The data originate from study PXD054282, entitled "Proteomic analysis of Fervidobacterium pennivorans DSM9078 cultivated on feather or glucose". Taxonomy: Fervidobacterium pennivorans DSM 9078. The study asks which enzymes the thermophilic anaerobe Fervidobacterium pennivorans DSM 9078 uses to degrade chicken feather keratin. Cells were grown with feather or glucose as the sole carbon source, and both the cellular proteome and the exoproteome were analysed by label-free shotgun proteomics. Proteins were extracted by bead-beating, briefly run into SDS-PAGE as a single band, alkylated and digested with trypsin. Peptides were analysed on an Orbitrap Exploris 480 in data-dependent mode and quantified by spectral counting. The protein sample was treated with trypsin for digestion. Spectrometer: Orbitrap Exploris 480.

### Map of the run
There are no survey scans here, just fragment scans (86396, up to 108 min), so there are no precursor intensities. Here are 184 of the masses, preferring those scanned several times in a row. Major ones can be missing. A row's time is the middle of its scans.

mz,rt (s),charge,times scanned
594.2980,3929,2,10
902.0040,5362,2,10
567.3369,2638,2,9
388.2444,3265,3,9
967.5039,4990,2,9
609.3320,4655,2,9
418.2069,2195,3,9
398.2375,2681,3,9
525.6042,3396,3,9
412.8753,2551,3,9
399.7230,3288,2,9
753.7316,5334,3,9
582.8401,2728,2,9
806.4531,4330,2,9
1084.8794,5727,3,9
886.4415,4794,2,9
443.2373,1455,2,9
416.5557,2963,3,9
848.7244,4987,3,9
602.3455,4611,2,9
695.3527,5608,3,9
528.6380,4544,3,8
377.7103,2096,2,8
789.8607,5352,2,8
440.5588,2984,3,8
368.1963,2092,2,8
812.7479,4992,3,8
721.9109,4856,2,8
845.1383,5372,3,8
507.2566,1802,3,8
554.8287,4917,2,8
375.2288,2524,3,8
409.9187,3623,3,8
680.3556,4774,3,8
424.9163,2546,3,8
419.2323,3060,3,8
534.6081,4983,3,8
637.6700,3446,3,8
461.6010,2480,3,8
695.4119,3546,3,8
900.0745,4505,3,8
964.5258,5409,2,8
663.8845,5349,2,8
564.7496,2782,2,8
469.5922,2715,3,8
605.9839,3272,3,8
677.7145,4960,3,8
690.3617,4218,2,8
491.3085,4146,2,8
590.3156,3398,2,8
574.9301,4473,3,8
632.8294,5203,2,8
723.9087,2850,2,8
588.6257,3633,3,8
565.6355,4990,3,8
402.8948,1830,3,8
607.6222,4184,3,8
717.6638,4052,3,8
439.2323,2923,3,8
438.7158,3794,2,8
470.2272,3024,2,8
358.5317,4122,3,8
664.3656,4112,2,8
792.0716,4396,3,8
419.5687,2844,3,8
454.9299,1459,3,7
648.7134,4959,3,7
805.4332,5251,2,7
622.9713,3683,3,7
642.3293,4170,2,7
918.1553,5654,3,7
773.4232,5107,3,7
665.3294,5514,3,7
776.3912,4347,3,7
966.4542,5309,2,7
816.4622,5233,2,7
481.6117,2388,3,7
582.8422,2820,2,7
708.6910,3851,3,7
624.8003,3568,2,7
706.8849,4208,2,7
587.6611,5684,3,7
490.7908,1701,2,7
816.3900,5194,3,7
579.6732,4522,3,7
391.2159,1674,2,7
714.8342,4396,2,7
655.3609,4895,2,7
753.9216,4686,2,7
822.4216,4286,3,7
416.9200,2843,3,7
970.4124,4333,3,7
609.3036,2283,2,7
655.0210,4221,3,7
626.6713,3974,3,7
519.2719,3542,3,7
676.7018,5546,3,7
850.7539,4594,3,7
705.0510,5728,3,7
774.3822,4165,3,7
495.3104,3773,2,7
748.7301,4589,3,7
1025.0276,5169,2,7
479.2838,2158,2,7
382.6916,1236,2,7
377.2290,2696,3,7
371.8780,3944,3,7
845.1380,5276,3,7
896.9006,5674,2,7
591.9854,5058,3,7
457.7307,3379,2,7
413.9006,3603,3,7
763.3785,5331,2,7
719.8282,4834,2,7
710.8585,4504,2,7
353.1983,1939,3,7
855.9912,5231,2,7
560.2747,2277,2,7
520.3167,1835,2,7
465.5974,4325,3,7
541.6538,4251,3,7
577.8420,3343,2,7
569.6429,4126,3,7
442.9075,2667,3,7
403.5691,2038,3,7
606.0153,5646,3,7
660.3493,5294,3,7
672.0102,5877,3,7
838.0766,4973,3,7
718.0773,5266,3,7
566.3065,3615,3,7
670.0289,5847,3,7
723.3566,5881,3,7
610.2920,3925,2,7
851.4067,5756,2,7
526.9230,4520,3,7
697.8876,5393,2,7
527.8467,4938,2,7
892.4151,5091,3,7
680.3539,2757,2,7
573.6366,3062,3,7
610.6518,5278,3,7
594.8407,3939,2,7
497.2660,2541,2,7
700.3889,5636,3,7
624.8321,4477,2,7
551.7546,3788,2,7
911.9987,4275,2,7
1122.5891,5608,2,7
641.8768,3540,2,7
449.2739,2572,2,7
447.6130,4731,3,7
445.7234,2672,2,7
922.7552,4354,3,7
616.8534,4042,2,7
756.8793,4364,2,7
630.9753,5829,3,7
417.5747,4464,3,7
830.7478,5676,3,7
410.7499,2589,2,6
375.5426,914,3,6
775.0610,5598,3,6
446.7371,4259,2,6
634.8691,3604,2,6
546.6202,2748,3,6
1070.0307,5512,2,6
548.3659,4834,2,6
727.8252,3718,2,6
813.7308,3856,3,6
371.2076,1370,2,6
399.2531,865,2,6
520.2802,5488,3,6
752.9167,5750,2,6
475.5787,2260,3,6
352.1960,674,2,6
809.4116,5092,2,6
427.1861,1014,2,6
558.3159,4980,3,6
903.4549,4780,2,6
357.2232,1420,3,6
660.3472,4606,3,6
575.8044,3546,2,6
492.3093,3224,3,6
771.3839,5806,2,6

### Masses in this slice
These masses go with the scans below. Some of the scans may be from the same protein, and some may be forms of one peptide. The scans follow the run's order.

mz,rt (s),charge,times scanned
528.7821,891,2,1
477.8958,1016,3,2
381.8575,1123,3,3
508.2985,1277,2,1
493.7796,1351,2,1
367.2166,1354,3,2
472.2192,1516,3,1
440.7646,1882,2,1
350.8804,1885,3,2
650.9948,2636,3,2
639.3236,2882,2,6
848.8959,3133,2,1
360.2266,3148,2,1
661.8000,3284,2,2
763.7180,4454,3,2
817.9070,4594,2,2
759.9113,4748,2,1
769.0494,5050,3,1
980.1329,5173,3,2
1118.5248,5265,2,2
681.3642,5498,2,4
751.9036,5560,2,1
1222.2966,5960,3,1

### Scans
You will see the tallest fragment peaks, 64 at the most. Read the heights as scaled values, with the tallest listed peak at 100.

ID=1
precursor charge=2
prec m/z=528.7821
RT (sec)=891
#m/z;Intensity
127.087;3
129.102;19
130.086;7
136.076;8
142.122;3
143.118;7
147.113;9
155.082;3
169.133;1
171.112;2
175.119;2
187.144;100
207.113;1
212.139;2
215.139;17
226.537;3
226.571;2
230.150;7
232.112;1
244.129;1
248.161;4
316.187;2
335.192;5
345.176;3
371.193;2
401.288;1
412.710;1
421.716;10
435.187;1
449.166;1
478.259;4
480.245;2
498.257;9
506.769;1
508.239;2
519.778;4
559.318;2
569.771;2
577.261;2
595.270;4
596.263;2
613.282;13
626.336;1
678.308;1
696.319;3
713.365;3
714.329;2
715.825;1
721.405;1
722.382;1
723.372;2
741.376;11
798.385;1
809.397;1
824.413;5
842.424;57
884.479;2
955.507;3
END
Interpretation: TITKDYSTK
How sure: confident, 99%
Protein: Dipeptidase, putative (Ferpe_1227, H9UCS2)
Annotation: y1-H2O at 129.102; y1-NH3 at 130.086; immonium Y at 136.076; y1 at 147.113; a2 at 187.144; b2 at 215.139; y2-H2O at 230.150; internal KD at 244.129; y2 at 248.161; b3 at 316.187; y3 at 335.192; internal TKD at 345.176; y6++ at 371.193; y7-H2O++ at 412.710; y7++ at 421.716; y8++ at 478.259; y4-H2O at 480.245; y4 at 498.257; internal TKDY at 508.239; precursor-H2O++ at 519.778; y5-H2O at 595.270; y5 at 613.282; y6-H2O at 723.372; y6 at 741.376; b7 at 809.397; y7-H2O at 824.413; y7 at 842.424; y8 at 955.507

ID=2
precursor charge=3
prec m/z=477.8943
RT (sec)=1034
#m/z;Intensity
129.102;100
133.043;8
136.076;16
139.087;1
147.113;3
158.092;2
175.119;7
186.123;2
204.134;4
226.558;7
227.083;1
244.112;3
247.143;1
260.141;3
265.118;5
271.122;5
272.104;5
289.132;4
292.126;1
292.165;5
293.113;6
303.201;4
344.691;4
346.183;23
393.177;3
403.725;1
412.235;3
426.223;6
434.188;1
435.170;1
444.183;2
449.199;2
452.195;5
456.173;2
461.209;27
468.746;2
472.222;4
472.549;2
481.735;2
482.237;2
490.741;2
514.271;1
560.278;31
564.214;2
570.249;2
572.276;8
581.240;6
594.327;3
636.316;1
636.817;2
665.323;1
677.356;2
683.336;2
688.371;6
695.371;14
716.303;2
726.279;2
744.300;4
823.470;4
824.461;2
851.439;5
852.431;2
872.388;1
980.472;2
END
Interpretation: C(cam)KYEYKVDGNR
How sure: confident, 99%
Protein: Dipeptidase, putative (Ferpe_1227, H9UCS2)
Annotation: a1 at 133.043; immonium Y at 136.076; y1-NH3 at 158.092; y1 at 175.119; internal YE-CO at 265.118; b2-H2O at 271.122; b2-NH3 at 272.104; b2 at 289.132; internal KY at 292.165; internal YE at 293.113; y6++ at 344.691; y3 at 346.183; y7++ at 426.223; b3-H2O at 434.188; b3-NH3 at 435.170; y4-NH3 at 444.183; b3 at 452.195; internal YEY at 456.173; y4 at 461.209; precursor-NH3+++ at 472.222; y8-H2O++ at 481.735; y8-NH3++ at 482.237; y8++ at 490.741; y5 at 560.278; b4-NH3 at 564.214; y9++ at 572.276; b4 at 581.240; y10++ at 636.316; y10++ M+1 at 636.817; y6 at 688.371; a5 at 716.303; b5-H2O at 726.279; b5 at 744.300; y7 at 851.439; b6 at 872.388; y8 at 980.472
Probable co-eluting peptide: MKTYQVGK/2 at m/z 477.76, with y1 at 147.113; y2 at 204.134; b2 at 260.141; y3 at 303.201; y5 at 594.327; y6 at 695.371; y7 at 823.470

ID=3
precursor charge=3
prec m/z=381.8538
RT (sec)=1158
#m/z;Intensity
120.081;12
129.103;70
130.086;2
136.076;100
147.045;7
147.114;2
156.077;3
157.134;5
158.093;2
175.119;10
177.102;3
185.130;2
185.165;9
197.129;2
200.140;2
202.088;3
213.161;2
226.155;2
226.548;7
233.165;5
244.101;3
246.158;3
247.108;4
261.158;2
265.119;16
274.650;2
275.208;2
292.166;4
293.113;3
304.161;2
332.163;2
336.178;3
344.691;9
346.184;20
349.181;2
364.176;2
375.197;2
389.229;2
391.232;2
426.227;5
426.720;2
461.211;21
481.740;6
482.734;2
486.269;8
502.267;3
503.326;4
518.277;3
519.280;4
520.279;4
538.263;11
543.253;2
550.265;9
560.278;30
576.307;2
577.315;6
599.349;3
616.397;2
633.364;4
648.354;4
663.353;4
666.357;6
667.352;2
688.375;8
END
Relative to scan 2, the neutral mass is about 288.12 Da lighter. Shared peaks include scan 2's y1, y3, y4, y5, y6, y6++ and y7++. Shifted by that mass: that scan's b4 to 293.113 (b2 here).
Interpretation: YEYKVDGNR
How sure: confident, 99%
Protein: Dipeptidase, putative (Ferpe_1227, H9UCS2)
Annotation: immonium Y at 136.076; y1-NH3 at 158.093; y1 at 175.119; a2 at 265.119; internal YK at 292.166; b2 at 293.113; y6-NH3++ at 336.178; y6++ at 344.691; y3 at 346.184; internal YKV at 391.232; y7++ at 426.227; y4 at 461.211; y8-H2O++ at 481.740; internal EYKV at 520.279; y5-NH3 at 543.253; y5 at 560.278; y6 at 688.375

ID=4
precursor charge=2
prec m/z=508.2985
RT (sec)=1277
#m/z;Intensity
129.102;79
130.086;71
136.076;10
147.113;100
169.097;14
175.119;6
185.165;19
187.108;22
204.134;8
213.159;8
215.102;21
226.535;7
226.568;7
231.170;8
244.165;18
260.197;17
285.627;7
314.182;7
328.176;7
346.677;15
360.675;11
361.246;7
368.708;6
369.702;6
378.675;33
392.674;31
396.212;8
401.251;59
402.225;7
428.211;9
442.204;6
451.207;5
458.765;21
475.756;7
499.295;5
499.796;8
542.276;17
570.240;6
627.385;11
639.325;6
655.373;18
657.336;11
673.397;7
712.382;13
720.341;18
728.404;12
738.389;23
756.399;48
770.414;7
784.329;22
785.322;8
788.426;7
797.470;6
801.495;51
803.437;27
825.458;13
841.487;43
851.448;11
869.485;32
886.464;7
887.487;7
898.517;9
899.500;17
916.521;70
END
Interpretation: VDGNRITIK
How sure: confident, 99%
Protein: Dipeptidase, putative (Ferpe_1227, H9UCS2)
Annotation: y1-H2O at 129.102; y1-NH3 at 130.086; y1 at 147.113; a2 at 187.108; b2 at 215.102; y2 at 260.197; internal GNR at 328.176; y3 at 361.246; b7-H2O++ at 369.702; y7++ at 401.251; y8++ at 458.765; precursor-H2O++ at 499.295; a7 at 728.404; b7-H2O at 738.389; b7 at 756.399; y7 at 801.495; a8 at 841.487; b8 at 869.485; y8-H2O at 898.517; y8-NH3 at 899.500; y8 at 916.521

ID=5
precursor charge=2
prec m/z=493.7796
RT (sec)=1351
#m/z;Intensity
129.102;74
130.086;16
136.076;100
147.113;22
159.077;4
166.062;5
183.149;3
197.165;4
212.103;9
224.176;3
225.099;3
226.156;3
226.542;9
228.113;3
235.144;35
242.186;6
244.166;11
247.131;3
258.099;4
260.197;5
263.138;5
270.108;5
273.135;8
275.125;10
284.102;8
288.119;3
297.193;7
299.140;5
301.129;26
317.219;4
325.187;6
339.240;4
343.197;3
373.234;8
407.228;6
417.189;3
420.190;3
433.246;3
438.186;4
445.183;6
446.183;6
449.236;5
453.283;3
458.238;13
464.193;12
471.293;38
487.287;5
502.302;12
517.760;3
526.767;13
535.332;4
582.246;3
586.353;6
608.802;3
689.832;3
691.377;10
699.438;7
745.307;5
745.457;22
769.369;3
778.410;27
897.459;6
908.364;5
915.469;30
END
Interpretation: ASELVDKPK
How sure: confident, 99%
Protein: Dipeptidase, putative (Ferpe_1227, H9UCS2)
Annotation: y1-H2O at 129.102; y1-NH3 at 130.086; y1 at 147.113; b2 at 159.077; y2-H2O at 226.156; y4-H2O++ at 235.144; y2 at 244.166; b3-H2O at 270.108; b3 at 288.119; y4 at 487.287; y5 at 586.353; y6 at 699.438

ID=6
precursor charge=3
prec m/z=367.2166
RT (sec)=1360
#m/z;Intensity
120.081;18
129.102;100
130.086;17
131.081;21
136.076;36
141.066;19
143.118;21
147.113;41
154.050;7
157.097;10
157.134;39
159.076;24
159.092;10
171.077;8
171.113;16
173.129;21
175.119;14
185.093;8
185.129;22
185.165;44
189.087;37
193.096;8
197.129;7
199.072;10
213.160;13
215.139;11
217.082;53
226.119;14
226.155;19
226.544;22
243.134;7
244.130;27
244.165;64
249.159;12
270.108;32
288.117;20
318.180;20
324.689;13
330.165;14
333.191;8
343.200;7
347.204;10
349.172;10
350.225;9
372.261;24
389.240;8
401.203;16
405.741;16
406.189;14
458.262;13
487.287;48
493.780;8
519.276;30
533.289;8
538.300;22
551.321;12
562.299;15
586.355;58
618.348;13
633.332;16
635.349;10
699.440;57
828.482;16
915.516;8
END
Against scan 5, the neutral mass is about 113.08 Da heavier. The peaks in common include scan 5's y1, y2, y4, y5 and y6. Moved by the same mass: that scan's b3 to 401.203 (b4 here).
Interpretation: IASELVDKPK
How sure: confident, 99%
Protein: Dipeptidase, putative (Ferpe_1227, H9UCS2)
Annotation: y1-H2O at 129.102; y1-NH3 at 130.086; y1 at 147.113; a2 at 157.134; b2 at 185.129; y2-H2O at 226.155; y2 at 244.165; internal ASE-H2O at 270.108; internal ASE at 288.117; internal SEL at 330.165; internal VDK at 343.200; y6++ at 350.225; y3 at 372.261; b4 at 401.203; y7-H2O++ at 405.741; y8++ at 458.262; y4 at 487.287; y9++ at 493.780; y5 at 586.355; y6 at 699.440; y7 at 828.482; y8 at 915.516

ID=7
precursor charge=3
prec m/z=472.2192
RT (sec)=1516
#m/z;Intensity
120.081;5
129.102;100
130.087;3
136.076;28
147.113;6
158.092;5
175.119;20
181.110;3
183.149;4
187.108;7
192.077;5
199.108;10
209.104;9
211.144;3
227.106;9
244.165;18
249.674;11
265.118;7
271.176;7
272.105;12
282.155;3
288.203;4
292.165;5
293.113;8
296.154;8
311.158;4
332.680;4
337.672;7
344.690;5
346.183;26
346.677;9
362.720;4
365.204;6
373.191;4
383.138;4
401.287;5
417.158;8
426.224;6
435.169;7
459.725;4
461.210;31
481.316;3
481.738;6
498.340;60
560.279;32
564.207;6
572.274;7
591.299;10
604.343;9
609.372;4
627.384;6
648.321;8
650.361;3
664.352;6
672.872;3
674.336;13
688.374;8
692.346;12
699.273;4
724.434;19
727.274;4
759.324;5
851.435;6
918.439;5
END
Compared with scan 2, this peptide measures about 17.03 Da lighter. Recurring here: scan 2's y3, y4, y5, y6, y6++, y7, y7++ and y9++. Moved by the same mass: scan 2's b2 to 272.105, b3 to 435.169, b4 to 564.207, b5 to 727.274.
Interpretation: C(pyrocam)KYEYKVDGNR
How sure: likely, 75%
Protein: Dipeptidase, putative (Ferpe_1227, H9UCS2), if the peptide is right
Annotation: immonium Y at 136.076; y1-NH3 at 158.092; y1 at 175.119; b2 at 272.105; y6++ at 344.690; y3 at 346.183; b3-H2O at 417.158; y7++ at 426.224; b3 at 435.169; y4 at 461.210; y8-H2O++ at 481.738; y5 at 560.279; b4 at 564.207; y9++ at 572.274; y6 at 688.374; b5 at 727.274; y7 at 851.435

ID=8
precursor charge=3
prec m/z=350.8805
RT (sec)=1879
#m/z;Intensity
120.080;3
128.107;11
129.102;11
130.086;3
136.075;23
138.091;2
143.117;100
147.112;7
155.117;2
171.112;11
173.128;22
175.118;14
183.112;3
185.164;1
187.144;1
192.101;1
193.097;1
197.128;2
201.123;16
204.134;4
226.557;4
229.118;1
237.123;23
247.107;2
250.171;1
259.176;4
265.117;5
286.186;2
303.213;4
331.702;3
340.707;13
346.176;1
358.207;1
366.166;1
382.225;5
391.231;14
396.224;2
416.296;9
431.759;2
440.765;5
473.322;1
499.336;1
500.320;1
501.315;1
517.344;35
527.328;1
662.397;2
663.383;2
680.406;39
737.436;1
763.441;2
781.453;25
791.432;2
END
Interpretation: GIVTYTIKR
How sure: confident, 99%
Protein: Dipeptidase, putative (Ferpe_1227, H9UCS2)
Annotation: immonium Y at 136.075; a2 at 143.117; b2 at 171.112; internal VT-CO at 173.128; y1 at 175.118; internal VT-H2O at 183.112; internal VT at 201.123; internal TY-CO at 237.123; internal TY-H2O at 247.107; y4-H2O++ at 250.171; y4++ at 259.176; internal TY at 265.117; y2-NH3 at 286.186; y2 at 303.213; y5-H2O++ at 331.702; y5++ at 340.707; internal TYT at 366.166; y6-H2O++ at 382.225; y6++ at 391.231; y3 at 416.296; y7-H2O++ at 431.759; y7++ at 440.765; y4-H2O at 499.336; y4-NH3 at 500.320; y4 at 517.344; y5-H2O at 662.397; y5-NH3 at 663.383; y5 at 680.406; y6-H2O at 763.441; y6 at 781.453

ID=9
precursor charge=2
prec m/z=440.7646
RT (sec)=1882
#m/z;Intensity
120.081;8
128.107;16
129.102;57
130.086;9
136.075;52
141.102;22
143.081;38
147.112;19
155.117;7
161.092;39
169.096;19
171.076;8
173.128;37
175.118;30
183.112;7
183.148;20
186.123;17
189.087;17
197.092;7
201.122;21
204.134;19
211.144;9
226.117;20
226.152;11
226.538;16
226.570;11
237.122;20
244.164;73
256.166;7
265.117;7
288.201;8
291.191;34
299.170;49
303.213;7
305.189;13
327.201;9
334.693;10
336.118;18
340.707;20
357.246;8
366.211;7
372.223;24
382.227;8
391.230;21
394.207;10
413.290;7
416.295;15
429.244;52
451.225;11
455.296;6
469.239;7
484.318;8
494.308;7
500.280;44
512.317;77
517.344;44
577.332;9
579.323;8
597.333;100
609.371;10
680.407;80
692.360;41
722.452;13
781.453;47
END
Against scan 8, this peptide measures about 170.11 Da lighter. Recurring here: that scan's y1, y2, y3, y4, y5, y5++, y6 and y6++.
Interpretation: VTYTIKR
How sure: confident, 99%
Protein: Dipeptidase, putative (Ferpe_1227, H9UCS2)
Annotation: immonium Y at 136.075; a2 at 173.128; y1 at 175.118; b2-H2O at 183.112; b2 at 201.122; y2 at 303.213; y5++ at 340.707; y6-H2O++ at 382.227; y6++ at 391.230; y3 at 416.295; y4 at 517.344; y5 at 680.407; y6 at 781.453

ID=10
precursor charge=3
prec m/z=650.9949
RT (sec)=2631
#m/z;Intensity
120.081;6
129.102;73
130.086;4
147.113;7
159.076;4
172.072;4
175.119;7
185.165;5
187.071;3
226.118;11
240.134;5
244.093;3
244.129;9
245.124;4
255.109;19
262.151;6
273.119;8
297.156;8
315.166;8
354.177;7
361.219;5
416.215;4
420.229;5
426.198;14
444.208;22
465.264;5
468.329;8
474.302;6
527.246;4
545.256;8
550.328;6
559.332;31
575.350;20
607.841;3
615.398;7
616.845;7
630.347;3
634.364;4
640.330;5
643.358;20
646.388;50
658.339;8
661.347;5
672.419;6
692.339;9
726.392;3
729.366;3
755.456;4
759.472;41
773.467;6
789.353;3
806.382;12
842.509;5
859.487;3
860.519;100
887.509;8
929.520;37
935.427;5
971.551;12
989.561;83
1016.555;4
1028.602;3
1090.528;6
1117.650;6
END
Interpretation: VRVIFGTNEENGSQC(cam)LK
How sure: probable, 90%
Protein: Dipeptidase, putative (Ferpe_1227, H9UCS2)
Annotation: b2-NH3++ at 120.081; y1-H2O at 129.102; y1-NH3 at 130.086; y1 at 147.113; y3 at 420.229; b4 at 468.329; b5 at 615.398; b6 at 672.419; y6 at 692.339; b7-H2O at 755.456; b7 at 773.467; y7-NH3 at 789.353; y7 at 806.382; b8 at 887.509; y8 at 935.427; b9 at 1016.555

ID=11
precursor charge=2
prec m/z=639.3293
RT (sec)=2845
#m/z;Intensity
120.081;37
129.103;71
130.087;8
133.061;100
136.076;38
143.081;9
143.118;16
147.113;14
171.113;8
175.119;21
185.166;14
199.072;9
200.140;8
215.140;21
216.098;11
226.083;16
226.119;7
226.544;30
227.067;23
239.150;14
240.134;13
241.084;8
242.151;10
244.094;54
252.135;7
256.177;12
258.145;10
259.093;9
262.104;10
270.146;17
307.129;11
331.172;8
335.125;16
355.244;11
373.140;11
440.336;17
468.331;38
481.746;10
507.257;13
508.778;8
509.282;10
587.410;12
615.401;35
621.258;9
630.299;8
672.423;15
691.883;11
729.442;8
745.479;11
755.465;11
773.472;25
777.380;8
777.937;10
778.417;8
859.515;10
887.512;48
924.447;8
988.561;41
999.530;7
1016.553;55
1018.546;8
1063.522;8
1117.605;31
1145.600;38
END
Against scan 10, the neutral mass is about 673.32 Da lighter. Recurring here: scan 10's b4, b5, b6, b7, b8 and b9. Moved by the same mass: scan 10's y7 to 133.061 (y1 here), y8 to 262.104 (y2 here).
Interpretation: VRVIFGTNEEN
How sure: confident, 99%
Protein: Dipeptidase, putative (Ferpe_1227, H9UCS2)
Annotation: immonium F at 120.081; y1 at 133.061; internal TN at 216.098; b2-NH3 at 239.150; internal EE-H2O at 241.084; y2-H2O at 244.094; b2 at 256.177; internal EE at 259.093; y2 at 262.104; b3 at 355.244; y3-H2O at 373.140; a4 at 440.336; b4 at 468.331; b9++ at 508.778; b9++ M+1 at 509.282; b5 at 615.401; b6 at 672.423; a7 at 745.479; b7-H2O at 755.465; b7 at 773.472; a8 at 859.515; b8 at 887.512; a9 at 988.561; b9-NH3 at 999.530; b9 at 1016.553; a10 at 1117.605; b10 at 1145.600

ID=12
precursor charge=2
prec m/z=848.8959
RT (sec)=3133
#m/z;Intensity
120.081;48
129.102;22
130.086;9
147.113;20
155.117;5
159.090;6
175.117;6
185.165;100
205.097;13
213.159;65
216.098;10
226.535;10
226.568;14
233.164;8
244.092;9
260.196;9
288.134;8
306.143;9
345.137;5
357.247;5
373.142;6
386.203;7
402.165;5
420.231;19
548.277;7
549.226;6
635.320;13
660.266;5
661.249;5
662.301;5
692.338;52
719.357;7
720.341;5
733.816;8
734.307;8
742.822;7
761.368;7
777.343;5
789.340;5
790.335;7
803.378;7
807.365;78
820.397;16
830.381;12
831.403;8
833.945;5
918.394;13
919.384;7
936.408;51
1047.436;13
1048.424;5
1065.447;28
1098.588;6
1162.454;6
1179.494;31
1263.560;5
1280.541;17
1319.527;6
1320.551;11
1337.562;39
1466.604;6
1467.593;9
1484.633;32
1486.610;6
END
Relative to scan 10, this peptide measures about 254.19 Da lighter. Recurring here: scan 10's y1, y3 and y6.
Interpretation: VIFGTNEEN(deam)GSQC(cam)LK
How sure: confident, 99%
Protein: Dipeptidase, putative (Ferpe_1227, H9UCS2)
Annotation: immonium F at 120.081; y1-H2O at 129.102; y1-NH3 at 130.086; y1 at 147.113; a2 at 185.165; internal FG at 205.097; b2 at 213.159; internal TN at 216.098; internal NE at 244.092; y2 at 260.196; internal FGT-H2O at 288.134; internal FGT at 306.143; internal TNE at 345.137; y3 at 420.231; y5 at 635.320; y6 at 692.338; y13-H2O++ at 733.816; y13-NH3++ at 734.307; y13++ at 742.822; y7-NH3 at 790.335; y7 at 807.365; y8-H2O at 918.394; y8-NH3 at 919.384; y8 at 936.408; y9-H2O at 1047.436; y9-NH3 at 1048.424; y9 at 1065.447; y10-NH3 at 1162.454; y10 at 1179.494; y11 at 1280.541; y12 at 1337.562; y13-H2O at 1466.604; y13-NH3 at 1467.593; y13 at 1484.633

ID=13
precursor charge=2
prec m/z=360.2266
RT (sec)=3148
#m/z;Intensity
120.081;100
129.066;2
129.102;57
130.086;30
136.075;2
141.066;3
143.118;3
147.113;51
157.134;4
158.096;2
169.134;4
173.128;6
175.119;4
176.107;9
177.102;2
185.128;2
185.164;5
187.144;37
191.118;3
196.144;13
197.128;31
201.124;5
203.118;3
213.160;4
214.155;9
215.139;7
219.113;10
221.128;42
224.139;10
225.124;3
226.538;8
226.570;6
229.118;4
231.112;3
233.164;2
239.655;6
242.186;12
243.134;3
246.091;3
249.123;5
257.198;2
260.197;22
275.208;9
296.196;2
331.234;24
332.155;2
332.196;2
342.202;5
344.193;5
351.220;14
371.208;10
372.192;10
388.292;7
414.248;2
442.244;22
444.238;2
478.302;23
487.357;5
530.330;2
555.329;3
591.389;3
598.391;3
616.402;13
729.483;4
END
Interpretation: GALFALK
How sure: confident, 98%
Protein: Dipeptidase, putative (Ferpe_1227, H9UCS2)
Annotation: immonium F at 120.081; b2 at 129.066; y1-H2O at 129.102; y1-NH3 at 130.086; y1 at 147.113; internal AL-CO at 157.134; internal AL at 185.128; internal FA-CO at 191.118; a3 at 214.155; internal FA at 219.113; b3-H2O at 224.139; y4++ at 239.655; y2-H2O at 242.186; y2 at 260.197; y5++ at 296.196; y3 at 331.234; internal ALF at 332.196; precursor-H2O++ at 351.220; b4-H2O at 371.208; b5-H2O at 442.244; y4 at 478.302; b6-H2O at 555.329; y5 at 591.389

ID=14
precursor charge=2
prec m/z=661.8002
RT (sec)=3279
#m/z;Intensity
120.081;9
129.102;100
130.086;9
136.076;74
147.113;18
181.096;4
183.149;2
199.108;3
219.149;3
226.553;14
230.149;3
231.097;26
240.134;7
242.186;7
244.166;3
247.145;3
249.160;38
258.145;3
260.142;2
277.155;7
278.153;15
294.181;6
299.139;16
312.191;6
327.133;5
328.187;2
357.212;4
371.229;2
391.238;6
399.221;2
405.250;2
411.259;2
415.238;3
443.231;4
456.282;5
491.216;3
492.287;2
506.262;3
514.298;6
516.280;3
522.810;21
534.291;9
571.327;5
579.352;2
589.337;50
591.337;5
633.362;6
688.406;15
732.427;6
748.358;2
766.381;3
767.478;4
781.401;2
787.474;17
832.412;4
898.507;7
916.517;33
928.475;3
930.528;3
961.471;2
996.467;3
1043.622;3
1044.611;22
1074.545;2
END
Interpretation: unidentified

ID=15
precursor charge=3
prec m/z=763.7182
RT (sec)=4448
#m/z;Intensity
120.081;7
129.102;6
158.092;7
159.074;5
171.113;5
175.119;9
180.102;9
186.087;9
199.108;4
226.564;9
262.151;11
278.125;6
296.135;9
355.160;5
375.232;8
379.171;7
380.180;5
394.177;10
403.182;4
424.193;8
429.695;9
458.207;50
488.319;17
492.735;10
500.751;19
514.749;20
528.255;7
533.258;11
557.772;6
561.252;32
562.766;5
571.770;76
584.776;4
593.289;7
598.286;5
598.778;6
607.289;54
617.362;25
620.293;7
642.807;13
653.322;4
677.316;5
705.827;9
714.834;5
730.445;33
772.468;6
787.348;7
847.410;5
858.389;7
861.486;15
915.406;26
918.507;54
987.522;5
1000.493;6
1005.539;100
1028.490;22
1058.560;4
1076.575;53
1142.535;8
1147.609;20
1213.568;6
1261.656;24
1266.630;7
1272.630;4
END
Interpretation: SAHGAHPEAGINAASGMLELLSR
How sure: confident, 99%
Protein: Dipeptidase, putative (Ferpe_1227, H9UCS2)
Annotation: y1-NH3 at 158.092; b2 at 159.074; internal GI at 171.113; y1 at 175.119; internal NA at 186.087; y2 at 262.151; b3-H2O at 278.125; b3 at 296.135; internal PEAG at 355.160; y3 at 375.232; b8++ at 394.177; internal HGAH at 403.182; b5 at 424.193; b9++ at 429.695; b10++ at 458.207; y4 at 488.319; b11++ at 514.749; a6 at 533.258; b6 at 561.252; b12-H2O++ at 562.766; b12++ at 571.770; b13-H2O++ at 598.286; b13-NH3++ at 598.778; b13++ at 607.289; y5 at 617.362; b14++ at 642.807; b15-H2O++ at 677.316; b16-H2O++ at 705.827; b16++ at 714.834; y6 at 730.445; b8 at 787.348; b9 at 858.389; y7 at 861.486; b10 at 915.406; y8 at 918.507; y9-H2O at 987.522; a11 at 1000.493; y9 at 1005.539; b11 at 1028.490; y10-H2O at 1058.560; y10 at 1076.575; b12 at 1142.535; y11 at 1147.609; b13 at 1213.568; y12 at 1261.656

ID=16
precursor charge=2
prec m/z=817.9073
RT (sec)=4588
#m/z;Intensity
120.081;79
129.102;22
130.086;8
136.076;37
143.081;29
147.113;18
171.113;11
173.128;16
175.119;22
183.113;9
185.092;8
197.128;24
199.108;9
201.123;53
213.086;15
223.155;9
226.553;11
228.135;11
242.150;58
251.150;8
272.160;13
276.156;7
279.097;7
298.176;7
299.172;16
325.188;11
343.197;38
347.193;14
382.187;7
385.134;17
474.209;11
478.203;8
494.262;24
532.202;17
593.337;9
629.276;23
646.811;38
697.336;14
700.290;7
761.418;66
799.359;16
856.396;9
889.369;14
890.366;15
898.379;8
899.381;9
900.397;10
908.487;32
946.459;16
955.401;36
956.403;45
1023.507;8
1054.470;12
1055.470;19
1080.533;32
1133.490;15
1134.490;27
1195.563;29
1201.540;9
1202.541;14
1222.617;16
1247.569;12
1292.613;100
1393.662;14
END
Interpretation: AAVTPDGDFPAVFAEK
How sure: confident, 99%
Protein: Dipeptidase, putative (Ferpe_1227, H9UCS2)
Annotation: immonium F at 120.081; y1-H2O at 129.102; y1-NH3 at 130.086; b2 at 143.081; y1 at 147.113; internal AV at 171.113; internal VT-CO at 173.128; internal VT-H2O at 183.113; internal PD-CO at 185.092; internal TP at 199.108; internal VT at 201.123; internal PD at 213.086; b3 at 242.150; internal AVT at 272.160; y2 at 276.156; internal VTP at 298.176; b4-H2O at 325.188; b4 at 343.197; y3 at 347.193; internal PDGD at 385.134; y4 at 494.262; internal PDGDF at 532.202; y12++ at 646.811; y13++ at 697.336; y7 at 761.418; y8 at 908.487; y9 at 1023.507; y10 at 1080.533; y11 at 1195.563; y12 at 1292.613; y13 at 1393.662

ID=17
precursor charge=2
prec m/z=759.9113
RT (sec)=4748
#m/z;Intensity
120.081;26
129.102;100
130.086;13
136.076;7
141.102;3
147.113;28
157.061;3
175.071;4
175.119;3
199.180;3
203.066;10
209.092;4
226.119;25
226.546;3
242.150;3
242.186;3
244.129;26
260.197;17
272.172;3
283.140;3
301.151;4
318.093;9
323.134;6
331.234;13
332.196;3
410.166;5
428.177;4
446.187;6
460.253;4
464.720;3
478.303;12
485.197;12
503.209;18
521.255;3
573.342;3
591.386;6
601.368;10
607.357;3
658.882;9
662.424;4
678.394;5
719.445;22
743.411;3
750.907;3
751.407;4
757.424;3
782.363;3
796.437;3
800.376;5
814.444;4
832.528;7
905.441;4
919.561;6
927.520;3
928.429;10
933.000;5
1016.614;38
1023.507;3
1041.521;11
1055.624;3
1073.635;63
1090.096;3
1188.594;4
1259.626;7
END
Relative to scan 13, the neutral mass is about 799.37 Da heavier. The peaks in common include scan 13's y1, y2, y3, y4 and y5. Moved by the same mass: that scan's b2 to 928.429 (b10 here).
Interpretation: SDDKGPSIGALFALK
How sure: confident, 99%
Protein: Dipeptidase, putative (Ferpe_1227, H9UCS2)
Annotation: immonium F at 120.081; y1-H2O at 129.102; y1-NH3 at 130.086; y1 at 147.113; a2 at 175.071; b2 at 203.066; internal IGA at 242.150; y2-H2O at 242.186; internal DK at 244.129; y2 at 260.197; internal DKG at 301.151; b3 at 318.093; y3 at 331.234; internal ALF at 332.196; b4-H2O at 428.177; b4 at 446.187; b10++ at 464.720; y4 at 478.303; b5-H2O at 485.197; b5 at 503.209; y5 at 591.386; y12++ at 601.368; y13++ at 658.882; y6 at 662.424; y7 at 719.445; precursor-H2O++ at 750.907; precursor-H2O++ M+1 at 751.407; b8-H2O at 782.363; b8 at 800.376; y8 at 832.528; y9 at 919.561; b10 at 928.429; y10 at 1016.614; b11-H2O at 1023.507; b11 at 1041.521; y11-H2O at 1055.624; y11 at 1073.635; b12 at 1188.594; b13 at 1259.626

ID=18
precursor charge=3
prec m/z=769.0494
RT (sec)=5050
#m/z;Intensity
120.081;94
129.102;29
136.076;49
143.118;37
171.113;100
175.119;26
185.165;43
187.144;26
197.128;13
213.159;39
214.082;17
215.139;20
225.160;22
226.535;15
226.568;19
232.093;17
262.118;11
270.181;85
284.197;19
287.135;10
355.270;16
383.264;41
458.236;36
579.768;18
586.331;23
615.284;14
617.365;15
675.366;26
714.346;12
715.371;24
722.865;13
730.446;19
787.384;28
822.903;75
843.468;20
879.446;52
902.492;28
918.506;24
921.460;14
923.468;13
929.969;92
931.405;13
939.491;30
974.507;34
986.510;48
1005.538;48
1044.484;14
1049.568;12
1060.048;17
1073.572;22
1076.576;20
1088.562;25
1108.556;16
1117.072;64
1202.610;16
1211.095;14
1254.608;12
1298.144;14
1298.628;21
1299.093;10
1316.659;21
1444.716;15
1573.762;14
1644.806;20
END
Interpretation: SAH(ox)GAHPEAGINAASGMLELLSR
How sure: unlikely, 15%
Close rivals: SAHGAH(ox)PEAGINAASGMLELLSR [unlikely, 15%]; SAHGAHP(ox)EAGINAASGMLELLSR [unlikely, 5%]
These differ only in where the modification sits.
Protein: Dipeptidase, putative (Ferpe_1227, H9UCS2), if the peptide is right
Annotation under the best match: y1 at 175.119; b12++ at 579.768; b13++ at 615.284; y5 at 617.365; y6 at 730.446; y7-H2O at 843.468; y8 at 918.506; b10 at 931.405; y9 at 1005.538; b11 at 1044.484; y10 at 1076.576

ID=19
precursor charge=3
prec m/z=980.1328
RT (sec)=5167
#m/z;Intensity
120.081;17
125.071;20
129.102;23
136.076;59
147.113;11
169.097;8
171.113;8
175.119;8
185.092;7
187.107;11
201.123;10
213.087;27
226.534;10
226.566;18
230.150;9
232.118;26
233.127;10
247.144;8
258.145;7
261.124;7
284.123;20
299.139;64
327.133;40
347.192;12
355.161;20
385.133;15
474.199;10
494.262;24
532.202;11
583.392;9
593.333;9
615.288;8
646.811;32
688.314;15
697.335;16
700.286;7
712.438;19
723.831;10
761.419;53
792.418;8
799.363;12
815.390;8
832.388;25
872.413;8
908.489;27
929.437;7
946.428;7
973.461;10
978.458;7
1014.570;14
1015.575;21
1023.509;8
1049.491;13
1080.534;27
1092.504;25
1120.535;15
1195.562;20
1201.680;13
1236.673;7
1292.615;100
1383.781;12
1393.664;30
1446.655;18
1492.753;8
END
Against scan 16, this peptide measures about 1303.58 Da heavier. Recurring here: scan 16's y8, y9, y10, y11, y12, y12++, y13 and y13++. Shifted by that mass: that scan's b2 to 1446.655 (b12 here).
Interpretation: YYFTKEPYPDAAVTPDGDFPAVFAEK
How sure: confident, 99%
Protein: Dipeptidase, putative (Ferpe_1227, H9UCS2)
Annotation: immonium F at 120.081; y1-H2O at 129.102; immonium Y at 136.076; y1 at 147.113; internal PA at 169.097; internal AV at 171.113; internal PD-CO at 185.092; internal VT at 201.123; internal PD at 213.087; internal TK at 230.150; internal PY-CO at 233.127; internal VF at 247.144; y2-H2O at 258.145; internal PY at 261.124; internal PDA at 284.123; a2 at 299.139; b2 at 327.133; y3 at 347.192; internal PDAA at 355.161; internal PDGD at 385.133; b3 at 474.199; y4 at 494.262; internal PDGDF at 532.202; y5 at 593.333; y12++ at 646.811; b11++ at 688.314; y13++ at 697.335; b12++ at 723.831; y7 at 761.419; b6 at 832.388; b15++ at 872.413; y8 at 908.489; b7 at 929.437; y9 at 1023.509; y10 at 1080.534; b8 at 1092.504; y11 at 1195.562; y12 at 1292.615; y13 at 1393.664; b12 at 1446.655

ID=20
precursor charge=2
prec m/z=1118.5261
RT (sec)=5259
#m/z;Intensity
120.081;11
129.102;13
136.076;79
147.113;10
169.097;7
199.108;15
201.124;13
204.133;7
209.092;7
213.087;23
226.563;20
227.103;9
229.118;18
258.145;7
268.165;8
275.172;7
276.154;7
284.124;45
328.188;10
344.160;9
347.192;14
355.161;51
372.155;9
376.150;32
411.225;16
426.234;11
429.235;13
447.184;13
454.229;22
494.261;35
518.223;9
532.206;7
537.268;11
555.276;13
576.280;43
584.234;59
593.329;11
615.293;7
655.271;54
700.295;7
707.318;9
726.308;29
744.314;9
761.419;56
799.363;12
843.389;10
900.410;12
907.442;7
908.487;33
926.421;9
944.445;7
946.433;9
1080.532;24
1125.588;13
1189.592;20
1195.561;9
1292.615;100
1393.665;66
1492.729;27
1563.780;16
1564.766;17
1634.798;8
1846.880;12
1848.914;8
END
Against scan 16, this peptide measures about 601.24 Da heavier. Recurring here: scan 16's y3, y4, y7, y8, y10, y11, y12 and y13. Shifted by that mass: that scan's b2 to 744.314 (b7 here), b3 to 843.389 (b8 here), b4 to 944.445 (b9 here).
Interpretation: EPYPDAAVTPDGDFPAVFAEK
How sure: confident, 99%
Protein: Dipeptidase, putative (Ferpe_1227, H9UCS2)
Annotation: immonium F at 120.081; y1-H2O at 129.102; immonium Y at 136.076; y1 at 147.113; internal PA at 169.097; a2 at 199.108; internal VT at 201.124; b2-H2O at 209.092; internal PD at 213.087; b2 at 227.103; y2-H2O at 258.145; internal PAV at 268.165; y2 at 276.154; internal PDA at 284.124; y3 at 347.192; internal PDAA at 355.161; b3-H2O at 372.155; internal YPD at 376.150; internal YPDA at 447.184; internal PDAAV at 454.229; y4 at 494.261; internal PDGDF at 532.206; internal PDAAVT at 555.276; b5-H2O at 584.234; y5 at 593.329; b6-H2O at 655.271; b7-H2O at 726.308; b7 at 744.314; y7 at 761.419; b8 at 843.389; y8 at 908.487; b9-H2O at 926.421; b9 at 944.445; y10 at 1080.532; y11 at 1195.561; y12 at 1292.615; y13 at 1393.665; y14 at 1492.729; y15 at 1563.780; y16 at 1634.798; y18 at 1846.880

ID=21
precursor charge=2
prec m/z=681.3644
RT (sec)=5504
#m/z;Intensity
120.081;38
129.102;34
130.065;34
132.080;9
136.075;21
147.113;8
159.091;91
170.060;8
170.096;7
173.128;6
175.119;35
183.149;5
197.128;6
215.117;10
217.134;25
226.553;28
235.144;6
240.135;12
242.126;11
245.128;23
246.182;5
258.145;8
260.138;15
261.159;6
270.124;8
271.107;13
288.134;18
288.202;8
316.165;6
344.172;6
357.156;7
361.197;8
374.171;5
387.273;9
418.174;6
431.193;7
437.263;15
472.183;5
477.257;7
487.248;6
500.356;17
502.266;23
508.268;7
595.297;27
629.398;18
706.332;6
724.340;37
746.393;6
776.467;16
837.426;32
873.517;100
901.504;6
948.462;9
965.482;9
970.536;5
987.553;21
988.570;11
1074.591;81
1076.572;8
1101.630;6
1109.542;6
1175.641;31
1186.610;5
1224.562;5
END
Interpretation: WTSNPFELVIR
How sure: confident, 99%
Protein: Dipeptidase, putative (Ferpe_1227, H9UCS2)
Annotation: immonium F at 120.081; immonium W at 159.091; y1 at 175.119; internal PF-CO at 217.134; internal PF at 245.128; a2 at 260.138; b2-H2O at 270.124; b2 at 288.134; y2 at 288.202; b3-H2O at 357.156; internal PFE at 374.171; y3 at 387.273; y7++ at 437.263; b4-NH3 at 472.183; y4 at 500.356; y5 at 629.398; y6 at 776.467; y7 at 873.517; y8-NH3 at 970.536; y8 at 987.553; y9 at 1074.591; y10 at 1175.641
Probable co-eluting peptide: KEPFPFADGSQLESFWR/3 at m/z 681.00, with b2 at 258.145; y2 at 361.197; b4 at 502.266; y3 at 508.268; y4 at 595.297; y5 at 724.340; y6 at 837.426; y7 at 965.482; y9 at 1109.542; y10 at 1224.562

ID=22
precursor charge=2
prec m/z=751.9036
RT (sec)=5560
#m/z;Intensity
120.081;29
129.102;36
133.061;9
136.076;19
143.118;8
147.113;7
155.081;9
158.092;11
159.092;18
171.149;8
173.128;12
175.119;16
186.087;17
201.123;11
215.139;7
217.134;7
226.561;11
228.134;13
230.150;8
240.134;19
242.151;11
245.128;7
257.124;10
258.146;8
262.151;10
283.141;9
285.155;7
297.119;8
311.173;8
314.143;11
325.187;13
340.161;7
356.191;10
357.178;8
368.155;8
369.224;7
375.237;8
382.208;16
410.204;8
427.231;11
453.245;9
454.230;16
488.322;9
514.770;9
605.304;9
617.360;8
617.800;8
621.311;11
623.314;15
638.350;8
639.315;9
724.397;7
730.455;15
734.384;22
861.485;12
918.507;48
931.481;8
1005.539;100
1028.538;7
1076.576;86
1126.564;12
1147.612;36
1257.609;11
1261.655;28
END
Against scan 15, this peptide measures about 786.34 Da lighter. The peaks in common include that scan's y4, y5, y7, y8, y9, y10, y11 and y12. Moved by the same mass: that scan's b11 to 242.151 (b3 here), b12 to 356.191 (b4 here), b13 to 427.231 (b5 here).
Interpretation: AGINAASGMLELLSR
How sure: confident, 99%
Protein: Dipeptidase, putative (Ferpe_1227, H9UCS2)
Annotation: y1-NH3 at 158.092; internal LS-CO at 173.128; y1 at 175.119; internal NA at 186.087; internal LS at 201.123; internal IN at 228.134; b3 at 242.151; internal NAA at 257.124; y2 at 262.151; internal GIN at 285.155; b4 at 356.191; y3 at 375.237; b5-NH3 at 410.204; b5 at 427.231; y4 at 488.322; y5 at 617.360; y7 at 861.485; y8 at 918.507; y9 at 1005.539; y10 at 1076.576; y11 at 1147.612; y12 at 1261.655

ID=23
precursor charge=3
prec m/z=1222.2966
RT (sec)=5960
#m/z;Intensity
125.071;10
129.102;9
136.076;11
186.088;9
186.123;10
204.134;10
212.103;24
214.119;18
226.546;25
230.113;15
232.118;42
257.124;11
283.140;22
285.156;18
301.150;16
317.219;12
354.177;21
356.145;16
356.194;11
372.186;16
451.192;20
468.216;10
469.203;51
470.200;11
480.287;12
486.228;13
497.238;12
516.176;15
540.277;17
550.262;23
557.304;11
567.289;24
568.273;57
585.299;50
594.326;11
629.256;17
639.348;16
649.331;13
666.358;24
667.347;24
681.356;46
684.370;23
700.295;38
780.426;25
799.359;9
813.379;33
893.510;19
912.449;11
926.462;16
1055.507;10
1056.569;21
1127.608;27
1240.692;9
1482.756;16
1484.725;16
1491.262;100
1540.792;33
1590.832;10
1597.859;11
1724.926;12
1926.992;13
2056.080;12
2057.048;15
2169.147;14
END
Interpretation: AGTAANVVPEEC(cam)IAIIESDKLNEIAYLVSNYIGK
How sure: confident, 99%
Protein: Dipeptidase, putative (Ferpe_1227, H9UCS2)
Annotation: y1-H2O at 129.102; immonium Y at 136.076; internal AN at 186.088; y2-H2O at 186.123; y2 at 204.134; b3-H2O at 212.103; internal NV at 214.119; b3 at 230.113; internal AAN at 257.124; b4-H2O at 283.140; internal ANV at 285.156; b4 at 301.150; y3 at 317.219; b5-H2O at 354.177; internal PEE at 356.145; internal AANV at 356.194; b5 at 372.186; b6-H2O at 468.216; b6-NH3 at 469.203; y4 at 480.287; b6 at 486.228; internal PEEC(cam) at 516.176; a7 at 557.304; b7-H2O at 567.289; b7-NH3 at 568.273; b7 at 585.299; y5 at 594.326; internal PEEC(cam)I at 629.256; b8-H2O at 666.358; b8-NH3 at 667.347; y6 at 681.356; b8 at 684.370; internal PEEC(cam)IA at 700.295; y7 at 780.426; y8 at 893.510; y9 at 1056.569; y10 at 1127.608; y11 at 1240.692; y26-NH3++ at 1482.756; y26++ at 1491.262; y27++ at 1540.792; y17 at 1926.992; y18 at 2056.080; y19 at 2169.147

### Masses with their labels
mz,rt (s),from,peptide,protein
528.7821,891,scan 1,TITKDYSTK,"Dipeptidase, putative (H9UCS2)"
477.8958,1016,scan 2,C(cam)KYEYKVDGNR,"Dipeptidase, putative (H9UCS2)"
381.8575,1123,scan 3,YEYKVDGNR,"Dipeptidase, putative (H9UCS2)"
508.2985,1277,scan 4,VDGNRITIK,"Dipeptidase, putative (H9UCS2)"
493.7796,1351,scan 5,ASELVDKPK,"Dipeptidase, putative (H9UCS2)"
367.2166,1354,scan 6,IASELVDKPK,"Dipeptidase, putative (H9UCS2)"
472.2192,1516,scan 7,C(pyrocam)KYEYKVDGNR (uncertain),"Dipeptidase, putative (H9UCS2), if the peptide is right"
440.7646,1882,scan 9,VTYTIKR,"Dipeptidase, putative (H9UCS2)"
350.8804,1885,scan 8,GIVTYTIKR,"Dipeptidase, putative (H9UCS2)"
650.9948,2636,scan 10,VRVIFGTNEENGSQC(cam)LK,"Dipeptidase, putative (H9UCS2)"
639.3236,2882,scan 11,VRVIFGTNEEN,"Dipeptidase, putative (H9UCS2)"
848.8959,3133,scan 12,VIFGTNEEN(deam)GSQC(cam)LK,"Dipeptidase, putative (H9UCS2)"
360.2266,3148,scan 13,GALFALK,"Dipeptidase, putative (H9UCS2)"
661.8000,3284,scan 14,unassigned,-
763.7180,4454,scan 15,SAHGAHPEAGINAASGMLELLSR,"Dipeptidase, putative (H9UCS2)"
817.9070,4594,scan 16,AAVTPDGDFPAVFAEK,"Dipeptidase, putative (H9UCS2)"
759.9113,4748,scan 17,SDDKGPSIGALFALK,"Dipeptidase, putative (H9UCS2)"
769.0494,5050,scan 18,SAH(ox)GAHPEAGINAASGMLELLSR (only a guess),"Dipeptidase, putative (H9UCS2), if the peptide is right"
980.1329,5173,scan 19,YYFTKEPYPDAAVTPDGDFPAVFAEK,"Dipeptidase, putative (H9UCS2)"
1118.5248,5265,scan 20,EPYPDAAVTPDGDFPAVFAEK,"Dipeptidase, putative (H9UCS2)"
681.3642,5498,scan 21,WTSNPFELVIR,"Dipeptidase, putative (H9UCS2)"
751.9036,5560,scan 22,AGINAASGMLELLSR,"Dipeptidase, putative (H9UCS2)"
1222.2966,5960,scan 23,AGTAANVVPEEC(cam)IAIIESDKLNEIAYLVSNYIGK,"Dipeptidase, putative (H9UCS2)"

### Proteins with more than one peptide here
- Scans 1, 2, 3, 4, 5, 6, 8, 9, 10, 11, 12, 13, 15, 16, 17, 19, 20, 21, 22 and 23: 20 peptides of Dipeptidase, putative (Ferpe_1227, H9UCS2). These scans cover residues 100-110, 120-144, 147-207, 213-261 and 266-288 of its 463 residues. Scans 7 and 18 may belong here too.